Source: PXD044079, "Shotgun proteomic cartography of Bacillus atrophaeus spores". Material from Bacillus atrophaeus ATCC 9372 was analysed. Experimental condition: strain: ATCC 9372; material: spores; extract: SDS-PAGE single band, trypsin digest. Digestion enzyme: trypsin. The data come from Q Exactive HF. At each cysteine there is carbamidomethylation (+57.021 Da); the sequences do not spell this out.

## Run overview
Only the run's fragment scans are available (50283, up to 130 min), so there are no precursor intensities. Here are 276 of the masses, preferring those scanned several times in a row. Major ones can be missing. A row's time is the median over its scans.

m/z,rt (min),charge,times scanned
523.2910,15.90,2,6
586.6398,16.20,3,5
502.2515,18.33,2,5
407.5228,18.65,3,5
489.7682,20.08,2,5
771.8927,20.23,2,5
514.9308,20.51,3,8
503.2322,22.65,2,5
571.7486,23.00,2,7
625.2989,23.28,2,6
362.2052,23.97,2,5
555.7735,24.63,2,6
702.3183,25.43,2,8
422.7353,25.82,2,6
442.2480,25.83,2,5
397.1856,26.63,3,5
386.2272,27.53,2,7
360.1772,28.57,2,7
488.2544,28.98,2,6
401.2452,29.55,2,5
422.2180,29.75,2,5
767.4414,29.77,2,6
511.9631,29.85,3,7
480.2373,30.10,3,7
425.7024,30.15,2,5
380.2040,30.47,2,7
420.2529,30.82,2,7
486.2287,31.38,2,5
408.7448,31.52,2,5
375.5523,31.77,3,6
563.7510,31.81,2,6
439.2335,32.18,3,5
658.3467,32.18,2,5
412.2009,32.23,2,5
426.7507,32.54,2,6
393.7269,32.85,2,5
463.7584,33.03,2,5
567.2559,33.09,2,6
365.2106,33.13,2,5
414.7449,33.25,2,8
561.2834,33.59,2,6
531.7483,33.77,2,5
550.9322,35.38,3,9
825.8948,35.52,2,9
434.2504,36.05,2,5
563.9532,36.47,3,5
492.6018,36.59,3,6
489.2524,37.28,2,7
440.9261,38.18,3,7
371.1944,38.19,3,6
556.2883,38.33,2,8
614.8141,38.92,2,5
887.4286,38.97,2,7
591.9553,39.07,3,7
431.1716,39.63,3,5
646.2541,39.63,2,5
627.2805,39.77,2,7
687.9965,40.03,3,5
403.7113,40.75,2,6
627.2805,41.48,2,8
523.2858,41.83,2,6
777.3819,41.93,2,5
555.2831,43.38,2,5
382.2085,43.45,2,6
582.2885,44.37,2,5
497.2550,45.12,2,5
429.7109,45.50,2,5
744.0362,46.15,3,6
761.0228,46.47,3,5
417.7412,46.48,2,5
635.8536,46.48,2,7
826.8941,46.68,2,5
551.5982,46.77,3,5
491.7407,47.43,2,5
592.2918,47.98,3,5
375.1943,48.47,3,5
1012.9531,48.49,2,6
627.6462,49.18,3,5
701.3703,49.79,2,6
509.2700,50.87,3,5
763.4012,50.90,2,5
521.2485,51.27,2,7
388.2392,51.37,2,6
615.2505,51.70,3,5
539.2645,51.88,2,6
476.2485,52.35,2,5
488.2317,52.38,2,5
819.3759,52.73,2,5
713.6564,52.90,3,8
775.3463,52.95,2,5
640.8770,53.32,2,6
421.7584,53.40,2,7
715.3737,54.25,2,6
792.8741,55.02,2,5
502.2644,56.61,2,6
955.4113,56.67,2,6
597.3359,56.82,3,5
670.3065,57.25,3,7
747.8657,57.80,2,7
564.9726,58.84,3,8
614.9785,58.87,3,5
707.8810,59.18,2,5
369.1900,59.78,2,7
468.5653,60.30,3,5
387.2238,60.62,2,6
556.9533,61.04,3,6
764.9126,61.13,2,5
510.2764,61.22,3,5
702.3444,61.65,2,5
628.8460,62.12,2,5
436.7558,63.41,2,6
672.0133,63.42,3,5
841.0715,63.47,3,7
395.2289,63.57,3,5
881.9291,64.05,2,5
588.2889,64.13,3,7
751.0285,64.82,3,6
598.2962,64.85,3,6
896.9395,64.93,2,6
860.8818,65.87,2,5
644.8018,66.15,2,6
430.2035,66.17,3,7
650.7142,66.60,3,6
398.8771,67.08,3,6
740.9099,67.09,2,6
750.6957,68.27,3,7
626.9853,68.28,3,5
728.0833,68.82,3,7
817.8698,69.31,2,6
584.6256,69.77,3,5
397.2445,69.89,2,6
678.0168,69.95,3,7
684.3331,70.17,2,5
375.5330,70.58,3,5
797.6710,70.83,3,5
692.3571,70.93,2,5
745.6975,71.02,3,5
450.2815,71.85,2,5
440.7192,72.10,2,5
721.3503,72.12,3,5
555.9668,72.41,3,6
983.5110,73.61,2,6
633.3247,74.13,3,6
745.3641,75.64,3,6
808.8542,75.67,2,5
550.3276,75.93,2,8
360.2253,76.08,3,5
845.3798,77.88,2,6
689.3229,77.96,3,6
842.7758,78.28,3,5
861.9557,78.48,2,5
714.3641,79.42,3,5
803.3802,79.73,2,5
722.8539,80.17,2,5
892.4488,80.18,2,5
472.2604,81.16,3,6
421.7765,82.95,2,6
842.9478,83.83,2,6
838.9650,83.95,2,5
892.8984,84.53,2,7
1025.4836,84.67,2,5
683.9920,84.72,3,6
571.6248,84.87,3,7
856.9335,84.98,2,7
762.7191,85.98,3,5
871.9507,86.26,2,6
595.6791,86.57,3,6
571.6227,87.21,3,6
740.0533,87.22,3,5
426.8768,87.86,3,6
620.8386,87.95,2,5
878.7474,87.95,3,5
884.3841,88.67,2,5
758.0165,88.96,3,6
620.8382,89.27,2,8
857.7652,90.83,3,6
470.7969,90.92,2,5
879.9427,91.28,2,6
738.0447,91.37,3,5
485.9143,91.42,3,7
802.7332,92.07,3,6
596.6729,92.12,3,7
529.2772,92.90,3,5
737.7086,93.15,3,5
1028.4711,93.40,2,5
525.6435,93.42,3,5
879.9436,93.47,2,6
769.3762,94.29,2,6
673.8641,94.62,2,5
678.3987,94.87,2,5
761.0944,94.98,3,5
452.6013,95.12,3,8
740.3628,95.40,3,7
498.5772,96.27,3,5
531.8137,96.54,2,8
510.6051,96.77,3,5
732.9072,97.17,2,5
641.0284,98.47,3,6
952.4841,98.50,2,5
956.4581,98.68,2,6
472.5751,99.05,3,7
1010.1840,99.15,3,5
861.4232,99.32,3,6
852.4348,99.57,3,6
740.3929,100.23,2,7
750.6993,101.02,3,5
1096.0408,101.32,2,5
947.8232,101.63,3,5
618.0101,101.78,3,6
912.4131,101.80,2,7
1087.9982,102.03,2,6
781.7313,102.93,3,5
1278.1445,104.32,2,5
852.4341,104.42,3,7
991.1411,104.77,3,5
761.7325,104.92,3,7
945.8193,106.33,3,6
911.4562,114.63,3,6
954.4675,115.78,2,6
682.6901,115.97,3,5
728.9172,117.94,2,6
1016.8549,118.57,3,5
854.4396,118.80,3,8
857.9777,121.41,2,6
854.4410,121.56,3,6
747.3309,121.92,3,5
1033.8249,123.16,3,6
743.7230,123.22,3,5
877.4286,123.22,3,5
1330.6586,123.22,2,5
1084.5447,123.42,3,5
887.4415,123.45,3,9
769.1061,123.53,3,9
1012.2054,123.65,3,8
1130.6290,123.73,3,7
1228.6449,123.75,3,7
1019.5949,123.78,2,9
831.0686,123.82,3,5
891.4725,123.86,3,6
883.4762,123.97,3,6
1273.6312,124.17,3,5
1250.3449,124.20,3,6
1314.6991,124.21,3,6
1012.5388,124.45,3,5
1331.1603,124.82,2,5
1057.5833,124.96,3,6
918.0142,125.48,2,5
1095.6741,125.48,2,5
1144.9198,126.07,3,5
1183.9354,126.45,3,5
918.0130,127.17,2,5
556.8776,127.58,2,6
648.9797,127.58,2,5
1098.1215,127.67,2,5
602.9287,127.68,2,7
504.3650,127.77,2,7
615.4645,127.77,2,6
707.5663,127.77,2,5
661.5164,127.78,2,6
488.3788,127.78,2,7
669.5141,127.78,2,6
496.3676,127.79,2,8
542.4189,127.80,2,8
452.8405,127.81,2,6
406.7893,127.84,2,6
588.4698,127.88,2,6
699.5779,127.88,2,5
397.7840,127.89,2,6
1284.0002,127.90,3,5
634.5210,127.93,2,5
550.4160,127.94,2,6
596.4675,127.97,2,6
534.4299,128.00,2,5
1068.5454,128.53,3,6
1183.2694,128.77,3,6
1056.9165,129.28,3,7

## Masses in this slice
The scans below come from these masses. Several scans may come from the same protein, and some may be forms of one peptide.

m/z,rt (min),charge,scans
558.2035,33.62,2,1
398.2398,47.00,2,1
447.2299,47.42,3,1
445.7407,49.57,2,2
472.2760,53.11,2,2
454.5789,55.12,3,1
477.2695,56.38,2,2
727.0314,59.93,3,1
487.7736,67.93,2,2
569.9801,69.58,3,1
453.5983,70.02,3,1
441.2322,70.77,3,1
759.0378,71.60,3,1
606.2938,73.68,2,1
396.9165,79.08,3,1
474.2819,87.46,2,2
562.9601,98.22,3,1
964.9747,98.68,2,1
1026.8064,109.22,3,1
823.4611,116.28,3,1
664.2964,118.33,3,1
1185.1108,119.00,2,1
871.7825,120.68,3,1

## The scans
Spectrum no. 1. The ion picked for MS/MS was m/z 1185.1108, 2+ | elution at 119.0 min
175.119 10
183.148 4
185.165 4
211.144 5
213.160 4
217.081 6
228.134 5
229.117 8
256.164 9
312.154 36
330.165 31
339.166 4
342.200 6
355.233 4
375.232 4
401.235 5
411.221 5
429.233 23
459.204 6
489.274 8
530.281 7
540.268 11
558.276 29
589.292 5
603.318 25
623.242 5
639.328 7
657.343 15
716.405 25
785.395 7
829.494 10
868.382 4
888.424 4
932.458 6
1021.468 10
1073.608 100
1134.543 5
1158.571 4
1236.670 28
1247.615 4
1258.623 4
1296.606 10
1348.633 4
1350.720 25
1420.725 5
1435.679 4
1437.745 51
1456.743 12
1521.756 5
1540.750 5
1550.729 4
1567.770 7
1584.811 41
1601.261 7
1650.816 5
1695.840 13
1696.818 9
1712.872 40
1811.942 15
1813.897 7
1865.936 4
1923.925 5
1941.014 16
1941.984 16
Hits:
* DTLVEVQFSNYPFLLNNTVR [99%]
Matched peaks: y1 175.119; y3 375.232; y4 489.274; y5 603.318; y6 716.405; y7 829.494; y9 1073.608; y10 1236.670; y11 1350.720; y12 1437.745; y13 1584.811; y14 1712.872; y15 1811.942; b2 217.081; b3 330.165; b4 429.233; b5 558.276; b6 657.343; b7 785.395; b11 1296.606; y12-NH3 1420.725; y14-NH3 1695.840; b3-H2O 312.154; b4-H2O 411.221; b5-H2O 540.268; b6-H2O 639.328; a5 530.281; int. LV-CO 185.165; int. LV 213.160; int. VQ 228.134; int. VE 229.117; int. LVE 342.200

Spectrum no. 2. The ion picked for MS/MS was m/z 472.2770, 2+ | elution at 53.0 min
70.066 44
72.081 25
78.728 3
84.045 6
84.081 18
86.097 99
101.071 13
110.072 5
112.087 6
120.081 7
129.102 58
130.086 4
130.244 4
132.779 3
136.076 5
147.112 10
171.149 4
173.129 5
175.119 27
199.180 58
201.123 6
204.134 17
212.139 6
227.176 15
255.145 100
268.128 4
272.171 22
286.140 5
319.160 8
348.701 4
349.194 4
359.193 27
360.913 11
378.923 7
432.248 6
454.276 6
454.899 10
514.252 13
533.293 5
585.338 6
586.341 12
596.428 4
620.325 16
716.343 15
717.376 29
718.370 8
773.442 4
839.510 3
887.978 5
Hits:
* ILPSTIDGK [99%]
Matched peaks: y1 147.112; y2 204.134; y3 319.160; y4 432.248; y5 533.293; y6 620.325; y7 717.376; y7 2+ 359.193; b2 227.176; y1-H2O 129.102; y1-NH3 130.086; a2 199.180; int. PST-H2O 268.128; int. PST 286.140; int. PSTID 514.252; immonium P 70.066; immonium K-NH3 84.081; immonium L/I 86.097

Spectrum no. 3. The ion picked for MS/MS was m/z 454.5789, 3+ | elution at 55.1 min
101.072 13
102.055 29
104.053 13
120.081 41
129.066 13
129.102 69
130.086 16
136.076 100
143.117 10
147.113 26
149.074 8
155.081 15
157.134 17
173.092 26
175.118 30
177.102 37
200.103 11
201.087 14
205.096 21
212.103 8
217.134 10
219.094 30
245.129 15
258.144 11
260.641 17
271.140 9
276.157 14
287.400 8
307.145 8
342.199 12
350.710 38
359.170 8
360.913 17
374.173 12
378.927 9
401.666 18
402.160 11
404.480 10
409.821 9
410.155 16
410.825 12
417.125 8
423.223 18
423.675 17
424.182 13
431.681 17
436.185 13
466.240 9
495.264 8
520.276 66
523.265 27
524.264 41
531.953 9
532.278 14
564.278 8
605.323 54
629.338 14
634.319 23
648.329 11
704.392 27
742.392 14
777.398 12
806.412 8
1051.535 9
Hits:
* KKWDAVNPFEK [99%]
Matched peaks: y1 147.113; y2 276.157; y3 423.223; y4 520.276; y4 2+ 260.641; y5 634.319; b2 2+ 129.102; b5 629.338; y1-NH3 130.086; y2-H2O 258.144; b4-NH3 2+ 271.140; int. NPF 359.170; int. PFE 374.173; immonium E 102.055; immonium F 120.081

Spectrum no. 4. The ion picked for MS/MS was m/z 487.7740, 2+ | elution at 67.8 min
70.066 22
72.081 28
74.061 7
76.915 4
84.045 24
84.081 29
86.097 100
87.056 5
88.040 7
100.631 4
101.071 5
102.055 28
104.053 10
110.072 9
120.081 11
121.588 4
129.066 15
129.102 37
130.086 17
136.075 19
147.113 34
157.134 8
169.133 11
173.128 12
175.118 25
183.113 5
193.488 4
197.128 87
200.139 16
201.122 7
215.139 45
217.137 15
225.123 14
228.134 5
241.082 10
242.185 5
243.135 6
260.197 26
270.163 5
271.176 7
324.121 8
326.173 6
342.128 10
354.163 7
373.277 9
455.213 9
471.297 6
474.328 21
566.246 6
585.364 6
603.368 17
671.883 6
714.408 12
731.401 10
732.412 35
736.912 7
Hits:
* EIEETLLK [99%]
Matched peaks: y1 147.113; y2 260.197; y3 373.277; y4 474.328; y5 603.368; y6 732.412; b2 243.135; y1-H2O 129.102; y1-NH3 130.086; y2-H2O 242.185; y5-H2O 585.364; y6-H2O 714.408; b2-H2O 225.123; b3-H2O 354.163; a1 102.055; a2 215.139; immonium T 74.061; immonium E-H2O 84.045; immonium K-NH3 84.081; immonium L/I 86.097

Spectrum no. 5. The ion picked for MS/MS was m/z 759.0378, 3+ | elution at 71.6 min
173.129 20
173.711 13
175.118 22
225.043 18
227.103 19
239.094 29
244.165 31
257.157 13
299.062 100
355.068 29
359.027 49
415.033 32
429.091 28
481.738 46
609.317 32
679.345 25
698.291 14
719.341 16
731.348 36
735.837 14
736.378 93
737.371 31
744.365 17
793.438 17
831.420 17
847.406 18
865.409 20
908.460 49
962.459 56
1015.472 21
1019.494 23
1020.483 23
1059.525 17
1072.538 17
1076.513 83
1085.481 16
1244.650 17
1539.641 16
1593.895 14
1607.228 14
Hits:
* LVHQMLADYQGGPEGGQGYVR [99%]
Matched peaks: y1 175.118; y6 679.345; y7 736.378; y8 865.409; y9 962.459; y9 2+ 481.738; y10 1019.494; y11 1076.513; b5 609.317; b7 793.438; b8 908.460; y2-NH3 257.157; y7-NH3 719.341; y8-H2O 847.406; int. PE 227.103

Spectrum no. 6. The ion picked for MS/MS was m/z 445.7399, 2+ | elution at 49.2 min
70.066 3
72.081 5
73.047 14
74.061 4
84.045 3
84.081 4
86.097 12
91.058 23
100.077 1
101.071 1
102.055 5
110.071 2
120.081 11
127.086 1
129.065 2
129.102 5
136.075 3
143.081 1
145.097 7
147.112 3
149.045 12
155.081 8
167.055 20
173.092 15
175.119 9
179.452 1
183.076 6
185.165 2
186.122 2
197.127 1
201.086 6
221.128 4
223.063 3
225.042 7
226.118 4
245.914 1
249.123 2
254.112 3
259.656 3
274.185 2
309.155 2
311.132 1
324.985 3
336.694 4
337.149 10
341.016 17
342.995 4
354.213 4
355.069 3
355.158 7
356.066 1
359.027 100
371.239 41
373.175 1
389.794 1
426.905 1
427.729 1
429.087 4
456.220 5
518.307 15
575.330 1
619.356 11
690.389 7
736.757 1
Hits:
* EAATFPVR [99%]
Matched peaks: y1 175.119; y2 274.185; y3 371.239; y4 518.307; y4 2+ 259.656; y5 619.356; y6 690.389; b2 201.086; b4 373.175; y3-NH3 354.213; y6-H2O 2+ 336.694; b2-H2O 183.076; b3-H2O 254.112; b4-H2O 355.158; a1 102.055; a2 173.092; immonium P 70.066; immonium V 72.081; immonium T 74.061; immonium E-H2O 84.045; immonium F 120.081

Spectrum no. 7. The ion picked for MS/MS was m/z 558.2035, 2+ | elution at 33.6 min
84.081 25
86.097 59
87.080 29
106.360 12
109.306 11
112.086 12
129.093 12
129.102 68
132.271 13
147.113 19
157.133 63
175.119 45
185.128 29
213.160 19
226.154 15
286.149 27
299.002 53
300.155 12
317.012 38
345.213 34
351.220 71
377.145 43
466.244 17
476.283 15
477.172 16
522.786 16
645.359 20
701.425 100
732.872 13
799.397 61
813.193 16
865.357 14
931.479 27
Hits: unidentified

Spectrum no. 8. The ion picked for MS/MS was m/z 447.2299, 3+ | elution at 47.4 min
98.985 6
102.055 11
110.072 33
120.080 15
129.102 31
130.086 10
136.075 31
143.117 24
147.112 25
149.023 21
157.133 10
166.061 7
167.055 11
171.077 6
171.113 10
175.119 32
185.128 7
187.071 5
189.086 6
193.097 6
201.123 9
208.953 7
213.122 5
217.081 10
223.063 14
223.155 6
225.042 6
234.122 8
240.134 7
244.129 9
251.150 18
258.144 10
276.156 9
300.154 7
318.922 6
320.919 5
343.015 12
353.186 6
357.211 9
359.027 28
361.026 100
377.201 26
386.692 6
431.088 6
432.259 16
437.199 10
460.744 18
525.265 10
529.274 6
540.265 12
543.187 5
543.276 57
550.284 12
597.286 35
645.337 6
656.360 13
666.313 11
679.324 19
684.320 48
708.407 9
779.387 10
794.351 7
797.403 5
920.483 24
Hits:
* KDIGELSGYTEK [99%]
Matched peaks: y1 147.112; y2 276.156; y3 377.201; y4 540.265; y5 597.286; y6 684.320; y7 797.403; b2 244.129; b3 357.211; b5 543.276; b6 656.360; y1-H2O 129.102; y1-NH3 130.086; y2-H2O 258.144; y6-H2O 666.313; y7-H2O 779.387; b5-H2O 525.265; int. IGE 300.154; immonium E 102.055; immonium Y 136.075
Probable co-eluting peptide: TDEIMMR/2 at m/z 448.20, with y1 175.119; b2 217.081; y3 437.199; y4 550.284; y5 679.324; y6 794.351

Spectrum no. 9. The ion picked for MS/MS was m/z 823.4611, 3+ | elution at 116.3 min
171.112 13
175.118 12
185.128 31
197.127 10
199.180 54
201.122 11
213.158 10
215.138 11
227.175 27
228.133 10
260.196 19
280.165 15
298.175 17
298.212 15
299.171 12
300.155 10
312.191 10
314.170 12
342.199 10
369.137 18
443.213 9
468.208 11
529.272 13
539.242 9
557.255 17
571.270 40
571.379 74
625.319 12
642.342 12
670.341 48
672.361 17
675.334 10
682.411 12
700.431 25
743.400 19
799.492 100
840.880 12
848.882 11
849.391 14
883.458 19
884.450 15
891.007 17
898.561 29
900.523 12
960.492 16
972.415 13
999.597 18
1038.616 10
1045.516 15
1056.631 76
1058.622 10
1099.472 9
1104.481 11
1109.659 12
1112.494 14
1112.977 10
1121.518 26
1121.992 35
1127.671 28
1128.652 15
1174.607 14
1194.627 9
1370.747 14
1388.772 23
Hits:
* AIEEGAVPVTLGGFAGTVVEPTILK [99%]
Matched peaks: y2 260.196; y5 571.379; y6 700.431; y7 799.492; y8 898.561; y9 999.597; y10 1056.631; y11 1127.671; y14 1388.772; b2 185.128; b3 314.170; b4 443.213; b6 571.270; b7 670.341; b13 1194.627; y6-H2O 682.411; y6-NH3 2+ 342.199; y10-H2O 1038.616; y11-H2O 1109.659; y14-H2O 1370.747; y18-H2O 2+ 891.007; a7 642.342; int. AV 171.112; int. VP 197.127; int. IL-CO 199.180; int. VT 201.122; int. TL 215.138; int. IL 227.175; int. GAV 228.133; int. PVT-H2O 280.165; int. PVT 298.175; int. PTI 312.191

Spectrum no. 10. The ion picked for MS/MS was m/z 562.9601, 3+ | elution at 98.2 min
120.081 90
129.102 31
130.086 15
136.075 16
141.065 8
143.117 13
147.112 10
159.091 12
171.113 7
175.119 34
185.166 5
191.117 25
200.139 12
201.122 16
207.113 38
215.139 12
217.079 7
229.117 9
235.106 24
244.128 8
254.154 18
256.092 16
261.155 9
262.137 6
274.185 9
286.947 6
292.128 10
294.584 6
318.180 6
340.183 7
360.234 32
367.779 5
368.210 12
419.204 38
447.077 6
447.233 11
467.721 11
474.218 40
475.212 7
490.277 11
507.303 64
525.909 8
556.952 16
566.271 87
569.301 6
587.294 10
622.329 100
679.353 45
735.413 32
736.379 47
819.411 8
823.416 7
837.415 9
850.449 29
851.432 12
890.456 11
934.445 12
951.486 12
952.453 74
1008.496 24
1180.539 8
Hits:
* RFDFLGTDIDFGKR [99%]
Matched peaks: y1 175.119; y3 360.234; y4 507.303; y4 2+ 254.154; y5 622.329; y6 735.413; y6 2+ 368.210; y7 850.449; y8 951.486; y9 1008.496; b3 419.204; b4 566.271; b5 679.353; b5 2+ 340.183; b6 736.379; b7 837.415; b8 952.453; y4-NH3 490.277; b7-H2O 819.411; b8-H2O 934.445; b8-H2O 2+ 467.721; p-H2O 3+ 556.952; int. LG-CO 143.117; int. LG 171.113; int. DI-CO 201.122; int. DI 229.117; int. FLG 318.180; immonium F 120.081

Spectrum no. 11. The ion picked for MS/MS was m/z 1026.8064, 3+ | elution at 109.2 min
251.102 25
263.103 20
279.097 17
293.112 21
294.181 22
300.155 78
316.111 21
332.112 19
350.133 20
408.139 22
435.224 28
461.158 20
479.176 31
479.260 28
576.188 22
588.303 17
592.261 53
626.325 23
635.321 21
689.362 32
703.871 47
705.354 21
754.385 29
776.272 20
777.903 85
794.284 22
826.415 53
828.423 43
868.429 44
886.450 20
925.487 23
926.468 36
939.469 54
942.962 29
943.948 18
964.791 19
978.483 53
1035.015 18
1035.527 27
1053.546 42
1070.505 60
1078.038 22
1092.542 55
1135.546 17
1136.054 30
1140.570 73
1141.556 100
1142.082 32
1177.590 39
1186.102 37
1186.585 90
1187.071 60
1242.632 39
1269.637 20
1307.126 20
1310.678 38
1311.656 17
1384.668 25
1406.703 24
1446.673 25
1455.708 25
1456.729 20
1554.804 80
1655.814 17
Hits:
* FDSEDEAVDIANDTPFGLSGAVHTANVER picked at isotope +2 [99%]
Matched peaks: y5 588.303; y6 689.362; y7 826.415; y8 925.487; y10 1053.546; y11 1140.570; y13 1310.678; y15 1554.804; y15 2+ 777.903; y16 2+ 828.423; y18 2+ 942.962; y19 2+ 978.483; y20 2+ 1035.015; y21 2+ 1092.542; y22 2+ 1142.082; y23 2+ 1177.590; b2 263.103; b3 350.133; b4 479.176; b7 794.284; y10-H2O 1035.527; b4-H2O 461.158; b5-H2O 576.188; b7-H2O 776.272; int. EAV 300.155; int. DEA 316.111

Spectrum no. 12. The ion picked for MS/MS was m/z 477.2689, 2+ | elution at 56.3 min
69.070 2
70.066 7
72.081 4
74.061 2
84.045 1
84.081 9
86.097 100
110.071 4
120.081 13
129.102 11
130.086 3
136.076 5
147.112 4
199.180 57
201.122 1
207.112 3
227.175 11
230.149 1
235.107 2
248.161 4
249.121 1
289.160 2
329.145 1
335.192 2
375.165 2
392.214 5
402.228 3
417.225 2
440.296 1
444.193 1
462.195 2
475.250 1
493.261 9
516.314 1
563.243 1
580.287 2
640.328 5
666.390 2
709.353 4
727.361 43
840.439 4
Hits:
* IISFTGSTK [99%]
Matched peaks: y1 147.112; y2 248.161; y3 335.192; y4 392.214; y5 493.261; y6 640.328; y7 727.361; y8 840.439; b2 227.175; y1-H2O 129.102; y1-NH3 130.086; y2-H2O 230.149; y5-H2O 475.250; y7-H2O 709.353; a2 199.180; int. IS 201.122; int. SF-CO 207.112; int. SF 235.107; int. FT 249.121; immonium T 74.061; immonium K-NH3 84.081; immonium L/I 86.097; immonium F 120.081

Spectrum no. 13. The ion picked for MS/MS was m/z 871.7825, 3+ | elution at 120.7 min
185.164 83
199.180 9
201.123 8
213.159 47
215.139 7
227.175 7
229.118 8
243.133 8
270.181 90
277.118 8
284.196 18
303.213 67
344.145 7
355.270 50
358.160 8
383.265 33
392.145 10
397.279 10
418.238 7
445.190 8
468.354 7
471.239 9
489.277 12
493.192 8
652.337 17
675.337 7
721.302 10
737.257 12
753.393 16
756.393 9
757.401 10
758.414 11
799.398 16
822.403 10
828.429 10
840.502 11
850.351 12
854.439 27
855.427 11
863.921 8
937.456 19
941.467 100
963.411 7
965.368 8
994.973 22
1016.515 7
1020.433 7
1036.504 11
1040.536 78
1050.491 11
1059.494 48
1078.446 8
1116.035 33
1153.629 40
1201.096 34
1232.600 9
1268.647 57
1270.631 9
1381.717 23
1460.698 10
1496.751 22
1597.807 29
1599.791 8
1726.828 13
Hits:
* LVGLIEDFETDIDIVSTTYADKR [99%]
Matched peaks: y2 303.213; y3 418.238; y4 489.277; y5 652.337; y6 753.393; y7 854.439; y8 941.467; y8 2+ 471.239; y9 1040.536; y10 1153.629; y11 1268.647; y12 1381.717; y13 1496.751; y14 1597.807; y14 2+ 799.398; y15 1726.828; y15 2+ 863.921; y16 2+ 937.456; y17 2+ 994.973; y18 2+ 1059.494; y19 2+ 1116.035; y21 2+ 1201.096; b2 213.159; b3 270.181; b4 383.265; b9 1016.515; b11 1232.600; b13 1460.698; y15-NH3 2+ 855.427; y18-H2O 2+ 1050.491; a2 185.164; a4 355.270; int. LI-CO 199.180; int. DI-CO 201.123; int. IE-CO 215.139; int. LI 227.175; int. DI 229.118; int. IE 243.133; int. FE 277.118; int. GLI 284.196; int. DID 344.145; int. IED 358.160; int. EDF 392.145; int. TDID 445.190; int. DFET 493.192

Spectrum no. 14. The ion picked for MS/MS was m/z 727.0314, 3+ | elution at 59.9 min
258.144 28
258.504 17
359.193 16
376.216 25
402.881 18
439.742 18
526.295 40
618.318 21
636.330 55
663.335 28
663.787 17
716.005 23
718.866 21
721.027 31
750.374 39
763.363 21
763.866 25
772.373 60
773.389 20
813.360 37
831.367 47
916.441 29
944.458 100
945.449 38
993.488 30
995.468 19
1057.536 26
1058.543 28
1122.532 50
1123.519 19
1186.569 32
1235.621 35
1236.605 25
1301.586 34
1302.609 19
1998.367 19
Hits:
* WREGAGSSLLEDKNPYTQK [90%]
Matched peaks: y3 376.216; y5 636.330; y6 750.374; y7 2+ 439.742; y8 993.488; y9 1122.532; y10 1235.621; y10 2+ 618.318; b8 831.367; b9 944.458; b10 1057.536; b11 1186.569; b12 1301.586; b14 2+ 772.373; y2-NH3 258.144; y3-NH3 359.193; b8-H2O 813.360; b14-H2O 2+ 763.363; b14-NH3 2+ 763.866; p-H2O 3+ 721.027; b10 isotope 1058.543

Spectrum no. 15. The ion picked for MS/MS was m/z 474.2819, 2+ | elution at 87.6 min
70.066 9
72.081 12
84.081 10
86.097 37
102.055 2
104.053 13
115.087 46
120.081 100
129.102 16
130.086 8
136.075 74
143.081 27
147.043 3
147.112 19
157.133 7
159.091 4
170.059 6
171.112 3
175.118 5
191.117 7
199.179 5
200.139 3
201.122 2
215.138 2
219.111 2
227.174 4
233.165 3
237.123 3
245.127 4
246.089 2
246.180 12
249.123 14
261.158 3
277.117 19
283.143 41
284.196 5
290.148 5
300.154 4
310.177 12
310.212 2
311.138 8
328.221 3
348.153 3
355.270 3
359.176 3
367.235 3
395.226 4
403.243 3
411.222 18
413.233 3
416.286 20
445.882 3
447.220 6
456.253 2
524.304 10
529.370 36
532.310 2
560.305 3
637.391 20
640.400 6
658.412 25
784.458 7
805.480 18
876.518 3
Hits:
* AAFEIGLVK [99%]
Matched peaks: y1 147.112; y2 246.180; y4 416.286; y5 529.370; y6 658.412; y7 805.480; y7 2+ 403.243; y8 876.518; b2 143.081; b3 290.148; y1-H2O 129.102; y1-NH3 130.086; y6-H2O 640.400; a2 115.087; int. IG 171.112; int. AF-CO 191.117; int. AF 219.111; int. FE-CO 249.123; int. FE 277.117; int. IGL 284.196; int. EIG 300.154; int. AFE 348.153; int. FEIG 447.220; immonium V 72.081; immonium K-NH3 84.081; immonium L/I 86.097; immonium E 102.055; immonium F 120.081
Probable co-eluting peptide: YFLITYK/2 at m/z 474.27, with y2 310.177; b2 311.138; y3 411.222; y4 524.304; y5 637.391; y6 784.458

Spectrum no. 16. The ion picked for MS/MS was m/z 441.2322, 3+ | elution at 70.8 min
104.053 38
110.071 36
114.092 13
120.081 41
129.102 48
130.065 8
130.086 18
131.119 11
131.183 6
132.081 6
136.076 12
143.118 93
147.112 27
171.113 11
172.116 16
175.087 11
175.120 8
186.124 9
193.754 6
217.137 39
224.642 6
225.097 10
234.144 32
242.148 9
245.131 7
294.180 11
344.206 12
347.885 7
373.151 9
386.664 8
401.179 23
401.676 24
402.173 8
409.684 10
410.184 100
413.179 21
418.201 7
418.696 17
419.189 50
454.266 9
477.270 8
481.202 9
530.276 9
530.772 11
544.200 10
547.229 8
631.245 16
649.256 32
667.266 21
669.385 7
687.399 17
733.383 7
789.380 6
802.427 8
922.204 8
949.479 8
Hits:
* MLQFDPIKDSK [99%]
Matched peaks: y1 147.112; y2 234.144; y3 2+ 175.087; y4 477.270; y6 687.399; y6 2+ 344.206; y7 802.427; b2 245.131; y1-H2O 129.102; y1-NH3 130.086; y6-H2O 669.385; y9-H2O 2+ 530.276; y9-NH3 2+ 530.772; a2 217.137; int. DPIK 454.266; immonium M 104.053; immonium F 120.081

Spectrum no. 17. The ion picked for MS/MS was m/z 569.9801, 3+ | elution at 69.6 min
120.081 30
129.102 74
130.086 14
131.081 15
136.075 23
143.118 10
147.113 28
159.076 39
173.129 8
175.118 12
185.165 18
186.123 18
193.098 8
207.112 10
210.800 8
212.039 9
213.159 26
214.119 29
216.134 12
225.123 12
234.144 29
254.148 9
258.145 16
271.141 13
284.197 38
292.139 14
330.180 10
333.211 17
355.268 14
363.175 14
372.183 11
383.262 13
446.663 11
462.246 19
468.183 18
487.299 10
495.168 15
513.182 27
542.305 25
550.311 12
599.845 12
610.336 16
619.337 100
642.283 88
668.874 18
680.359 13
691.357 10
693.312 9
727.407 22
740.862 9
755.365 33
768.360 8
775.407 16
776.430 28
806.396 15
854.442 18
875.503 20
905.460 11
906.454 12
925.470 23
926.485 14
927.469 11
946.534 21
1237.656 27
Hits:
* TGVNVPGHAVACIVVSK [99%]
Matched peaks: y1 147.113; y2 234.144; y3 333.211; y7 776.430; y8 875.503; y9 946.534; y10 2+ 542.305; y12 1237.656; y12 2+ 619.337; y13 2+ 668.874; b2 159.076; b3 258.145; b4 372.183; y1-H2O 129.102; y1-NH3 130.086; y2-H2O 216.134; y12-H2O 2+ 610.336; a2 131.081; int. VPG 254.148; int. GVN 271.141; int. PGH 292.139; int. PGHA 363.175; int. PGHAV 462.246

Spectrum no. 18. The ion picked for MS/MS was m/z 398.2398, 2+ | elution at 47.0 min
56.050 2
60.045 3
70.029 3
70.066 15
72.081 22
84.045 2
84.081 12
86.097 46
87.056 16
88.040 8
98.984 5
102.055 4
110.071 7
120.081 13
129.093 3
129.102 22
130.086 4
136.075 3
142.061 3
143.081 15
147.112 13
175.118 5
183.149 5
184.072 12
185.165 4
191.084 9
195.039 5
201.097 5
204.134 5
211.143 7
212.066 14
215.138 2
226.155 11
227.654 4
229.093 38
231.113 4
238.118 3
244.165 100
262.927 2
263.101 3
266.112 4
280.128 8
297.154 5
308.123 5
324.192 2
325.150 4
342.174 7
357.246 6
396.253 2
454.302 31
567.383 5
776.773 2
Hits:
* NNIPIPK [99%]
Matched peaks: y1 147.112; y2 244.165; y3 357.246; y4 454.302; y4 2+ 227.654; y5 567.383; b2 229.093; b3 342.174; y1-H2O 129.102; y1-NH3 130.086; y2-H2O 226.155; b2-NH3 212.066; b3-NH3 325.150; a1 87.056; a2 201.097; int. IP-CO 183.149; int. IP 211.143; immonium P 70.066; immonium K-NH3 84.081; immonium L/I 86.097

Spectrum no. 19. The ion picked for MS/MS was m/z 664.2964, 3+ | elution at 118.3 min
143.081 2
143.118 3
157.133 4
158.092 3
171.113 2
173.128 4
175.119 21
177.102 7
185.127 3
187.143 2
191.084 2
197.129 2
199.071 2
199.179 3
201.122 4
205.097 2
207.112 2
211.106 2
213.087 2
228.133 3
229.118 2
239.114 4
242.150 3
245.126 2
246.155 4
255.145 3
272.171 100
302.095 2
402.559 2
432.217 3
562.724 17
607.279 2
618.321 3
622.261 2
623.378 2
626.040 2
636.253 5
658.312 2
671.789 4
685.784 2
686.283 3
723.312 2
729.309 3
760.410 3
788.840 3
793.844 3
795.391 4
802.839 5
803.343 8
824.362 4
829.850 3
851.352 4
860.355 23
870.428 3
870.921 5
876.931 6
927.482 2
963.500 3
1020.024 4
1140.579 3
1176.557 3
Hits: unassigned

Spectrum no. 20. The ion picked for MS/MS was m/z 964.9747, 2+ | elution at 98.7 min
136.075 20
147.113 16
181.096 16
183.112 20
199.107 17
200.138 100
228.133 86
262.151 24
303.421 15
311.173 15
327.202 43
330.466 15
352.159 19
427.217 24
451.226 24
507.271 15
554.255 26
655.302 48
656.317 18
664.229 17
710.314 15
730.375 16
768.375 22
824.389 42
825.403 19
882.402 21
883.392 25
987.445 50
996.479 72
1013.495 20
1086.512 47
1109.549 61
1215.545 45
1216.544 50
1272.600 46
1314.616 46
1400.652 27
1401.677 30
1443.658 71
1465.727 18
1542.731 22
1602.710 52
Hits:
* NIVSDQYLNNLTYESR [99%]
Matched peaks: y2 262.151; y4 554.255; y5 655.302; y6 768.375; y8 996.479; y9 1109.549; y10 1272.600; y13 1602.710; b2 228.133; b3 327.202; a2 200.138; immonium Y 136.075

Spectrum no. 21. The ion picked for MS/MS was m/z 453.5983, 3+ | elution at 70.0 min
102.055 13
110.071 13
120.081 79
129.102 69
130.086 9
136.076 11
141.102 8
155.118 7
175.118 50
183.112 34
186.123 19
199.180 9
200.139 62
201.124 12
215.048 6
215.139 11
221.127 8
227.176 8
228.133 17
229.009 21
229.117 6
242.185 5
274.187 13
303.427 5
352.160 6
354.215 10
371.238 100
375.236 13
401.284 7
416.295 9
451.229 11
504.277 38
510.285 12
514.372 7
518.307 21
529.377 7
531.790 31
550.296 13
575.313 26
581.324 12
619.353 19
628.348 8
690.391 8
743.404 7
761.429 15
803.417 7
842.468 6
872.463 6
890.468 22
Relative to scan 6, the neutral mass is about 468.31 Da heavier. Shared peaks include scan 6's y1, y2, y3, y4, y5 and y6.
Hits:
* NIIKEAATFPVR [99%]
Matched peaks: y1 175.118; y2 274.187; y3 371.238; y3 2+ 186.123; y4 518.307; y5 619.353; y6 690.391; y7 761.429; y8 890.468; b2 228.133; y3-NH3 354.215; y8-H2O 872.463; b5-NH3 581.324; a2 200.139; int. II-CO 199.180; int. II 227.176; int. IK 242.185; immonium E 102.055; immonium F 120.081

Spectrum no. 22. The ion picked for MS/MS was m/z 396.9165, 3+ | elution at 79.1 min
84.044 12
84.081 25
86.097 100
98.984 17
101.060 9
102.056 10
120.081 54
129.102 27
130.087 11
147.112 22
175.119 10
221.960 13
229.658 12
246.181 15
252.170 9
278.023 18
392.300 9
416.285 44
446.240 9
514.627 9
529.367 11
Compared with scan 15, this peptide measures about 241.18 Da heavier. The peaks in common include scan 15's y1, y2, y4 and y5.
Hits:
* LKAAFEIGLVK [90%]
Matched peaks: y1 147.112; y2 246.181; y4 416.285; y5 529.367; y1-H2O 129.102; y1-NH3 130.087; immonium E-H2O 84.044; immonium K-NH3 84.081; immonium L/I 86.097; immonium E 102.056; immonium F 120.081

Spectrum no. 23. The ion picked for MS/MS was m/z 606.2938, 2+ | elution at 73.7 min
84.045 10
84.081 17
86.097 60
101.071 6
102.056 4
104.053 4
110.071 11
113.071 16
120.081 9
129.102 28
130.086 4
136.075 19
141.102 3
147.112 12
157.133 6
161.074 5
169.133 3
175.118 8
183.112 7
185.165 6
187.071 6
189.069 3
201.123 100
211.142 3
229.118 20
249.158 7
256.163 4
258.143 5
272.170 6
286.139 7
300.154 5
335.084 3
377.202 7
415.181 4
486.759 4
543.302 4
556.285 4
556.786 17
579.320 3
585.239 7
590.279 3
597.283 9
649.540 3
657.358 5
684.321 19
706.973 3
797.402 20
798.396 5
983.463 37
Against scan 8, the neutral mass is about 128.09 Da lighter. Recurring here: scan 8's y1, y3, y5, y6 and y7. Moved by the same mass: that scan's b3 to 229.118 (b2 here), b5 to 415.181 (b4 here).
Hits:
* DIGELSGYTEK [99%]
Matched peaks: y1 147.112; y3 377.202; y5 597.283; y6 684.321; y7 797.402; y9 983.463; b2 229.118; b3 286.139; b4 415.181; y1-H2O 129.102; y1-NH3 130.086; a2 201.123; a3 258.143; int. GE 187.071; int. IGE 300.154; immonium E-H2O 84.045; immonium K-NH3 84.081; immonium L/I 86.097; immonium E 102.056; immonium Y 136.075

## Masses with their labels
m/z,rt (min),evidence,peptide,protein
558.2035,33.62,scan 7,unknown,-
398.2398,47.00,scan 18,NNIPIPK,Uncharacterized protein (A0ABM5M356)
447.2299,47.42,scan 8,KDIGELSGYTEK,Proton/glutamate symport protein (A0ABM5M416)
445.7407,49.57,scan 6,EAATFPVR,Aldehyde dehydrogenase (A0ABM5LTM7)
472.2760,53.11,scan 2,ILPSTIDGK,Aldehyde dehydrogenase (A0ABM5LTM7)
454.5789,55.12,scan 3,KKWDAVNPFEK,Aldehyde dehydrogenase (A0ABM5LTM7)
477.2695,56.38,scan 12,IISFTGSTK,Aldehyde dehydrogenase (A0ABM5LTM7)
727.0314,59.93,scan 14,WREGAGSSLLEDKNPYTQK,Aldehyde dehydrogenase (A0ABM5LTM7)
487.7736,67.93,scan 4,EIEETLLK,Uncharacterized protein (A0ABM5M356)
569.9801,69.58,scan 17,TGVNVPGHAVACIVVSK,Proton/glutamate symport protein (A0ABM5M416)
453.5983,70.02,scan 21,NIIKEAATFPVR,Aldehyde dehydrogenase (A0ABM5LTM7)
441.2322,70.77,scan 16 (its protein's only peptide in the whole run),MLQFDPIKDSK,mrnC (rests on one peptide)
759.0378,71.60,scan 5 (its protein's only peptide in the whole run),LVHQMLADYQGGPEGGQGYVR,Exported phosphohydrolase (A0ABM5M1R6) (rests on one peptide)
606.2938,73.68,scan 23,DIGELSGYTEK,Proton/glutamate symport protein (A0ABM5M416)
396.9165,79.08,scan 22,LKAAFEIGLVK,Aldehyde dehydrogenase (A0ABM5LTM7)
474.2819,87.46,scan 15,AAFEIGLVK,Aldehyde dehydrogenase (A0ABM5LTM7)
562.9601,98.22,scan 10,RFDFLGTDIDFGKR,Uncharacterized protein (A0ABM5M356)
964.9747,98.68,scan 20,NIVSDQYLNNLTYESR,GCN5-related N-acetyltransferase (A0ABN3ZE64)
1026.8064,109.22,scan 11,FDSEDEAVDIANDTPFGLSGAVHTANVER picked at isotope +2,Aldehyde dehydrogenase (A0ABM5LTM7)
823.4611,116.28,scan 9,AIEEGAVPVTLGGFAGTVVEPTILK,Aldehyde dehydrogenase (A0ABM5LTM7)
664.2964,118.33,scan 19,unknown,-
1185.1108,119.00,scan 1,DTLVEVQFSNYPFLLNNTVR,Uncharacterized protein (A0ABM5M356)
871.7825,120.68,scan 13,LVGLIEDFETDIDIVSTTYADKR,Uncharacterized protein (A0ABM5M356)

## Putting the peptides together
- Scans 1, 4, 10, 13 and 18: 5 peptides of Uncharacterized protein (BATR1942_18080, A0ABM5M356). These scans cover residues 22-29, 68-108 and 167-189 of its 223 residues.
- Scans 2, 3, 6, 9, 11, 12, 14, 15, 21 and 22: 10 peptides of Aldehyde dehydrogenase (BATR1942_01265, A0ABM5LTM7). These scans cover residues 16-34, 59-69, 100-122, 127-135, 226-234, 345-369 and 392-420 of its 485 residues.
- Scans 8, 17 and 23: 3 peptides of Proton/glutamate symport protein (BATR1942_19815, A0ABM5M416). These scans cover residues 109-120 and 378-394 of its 416 residues.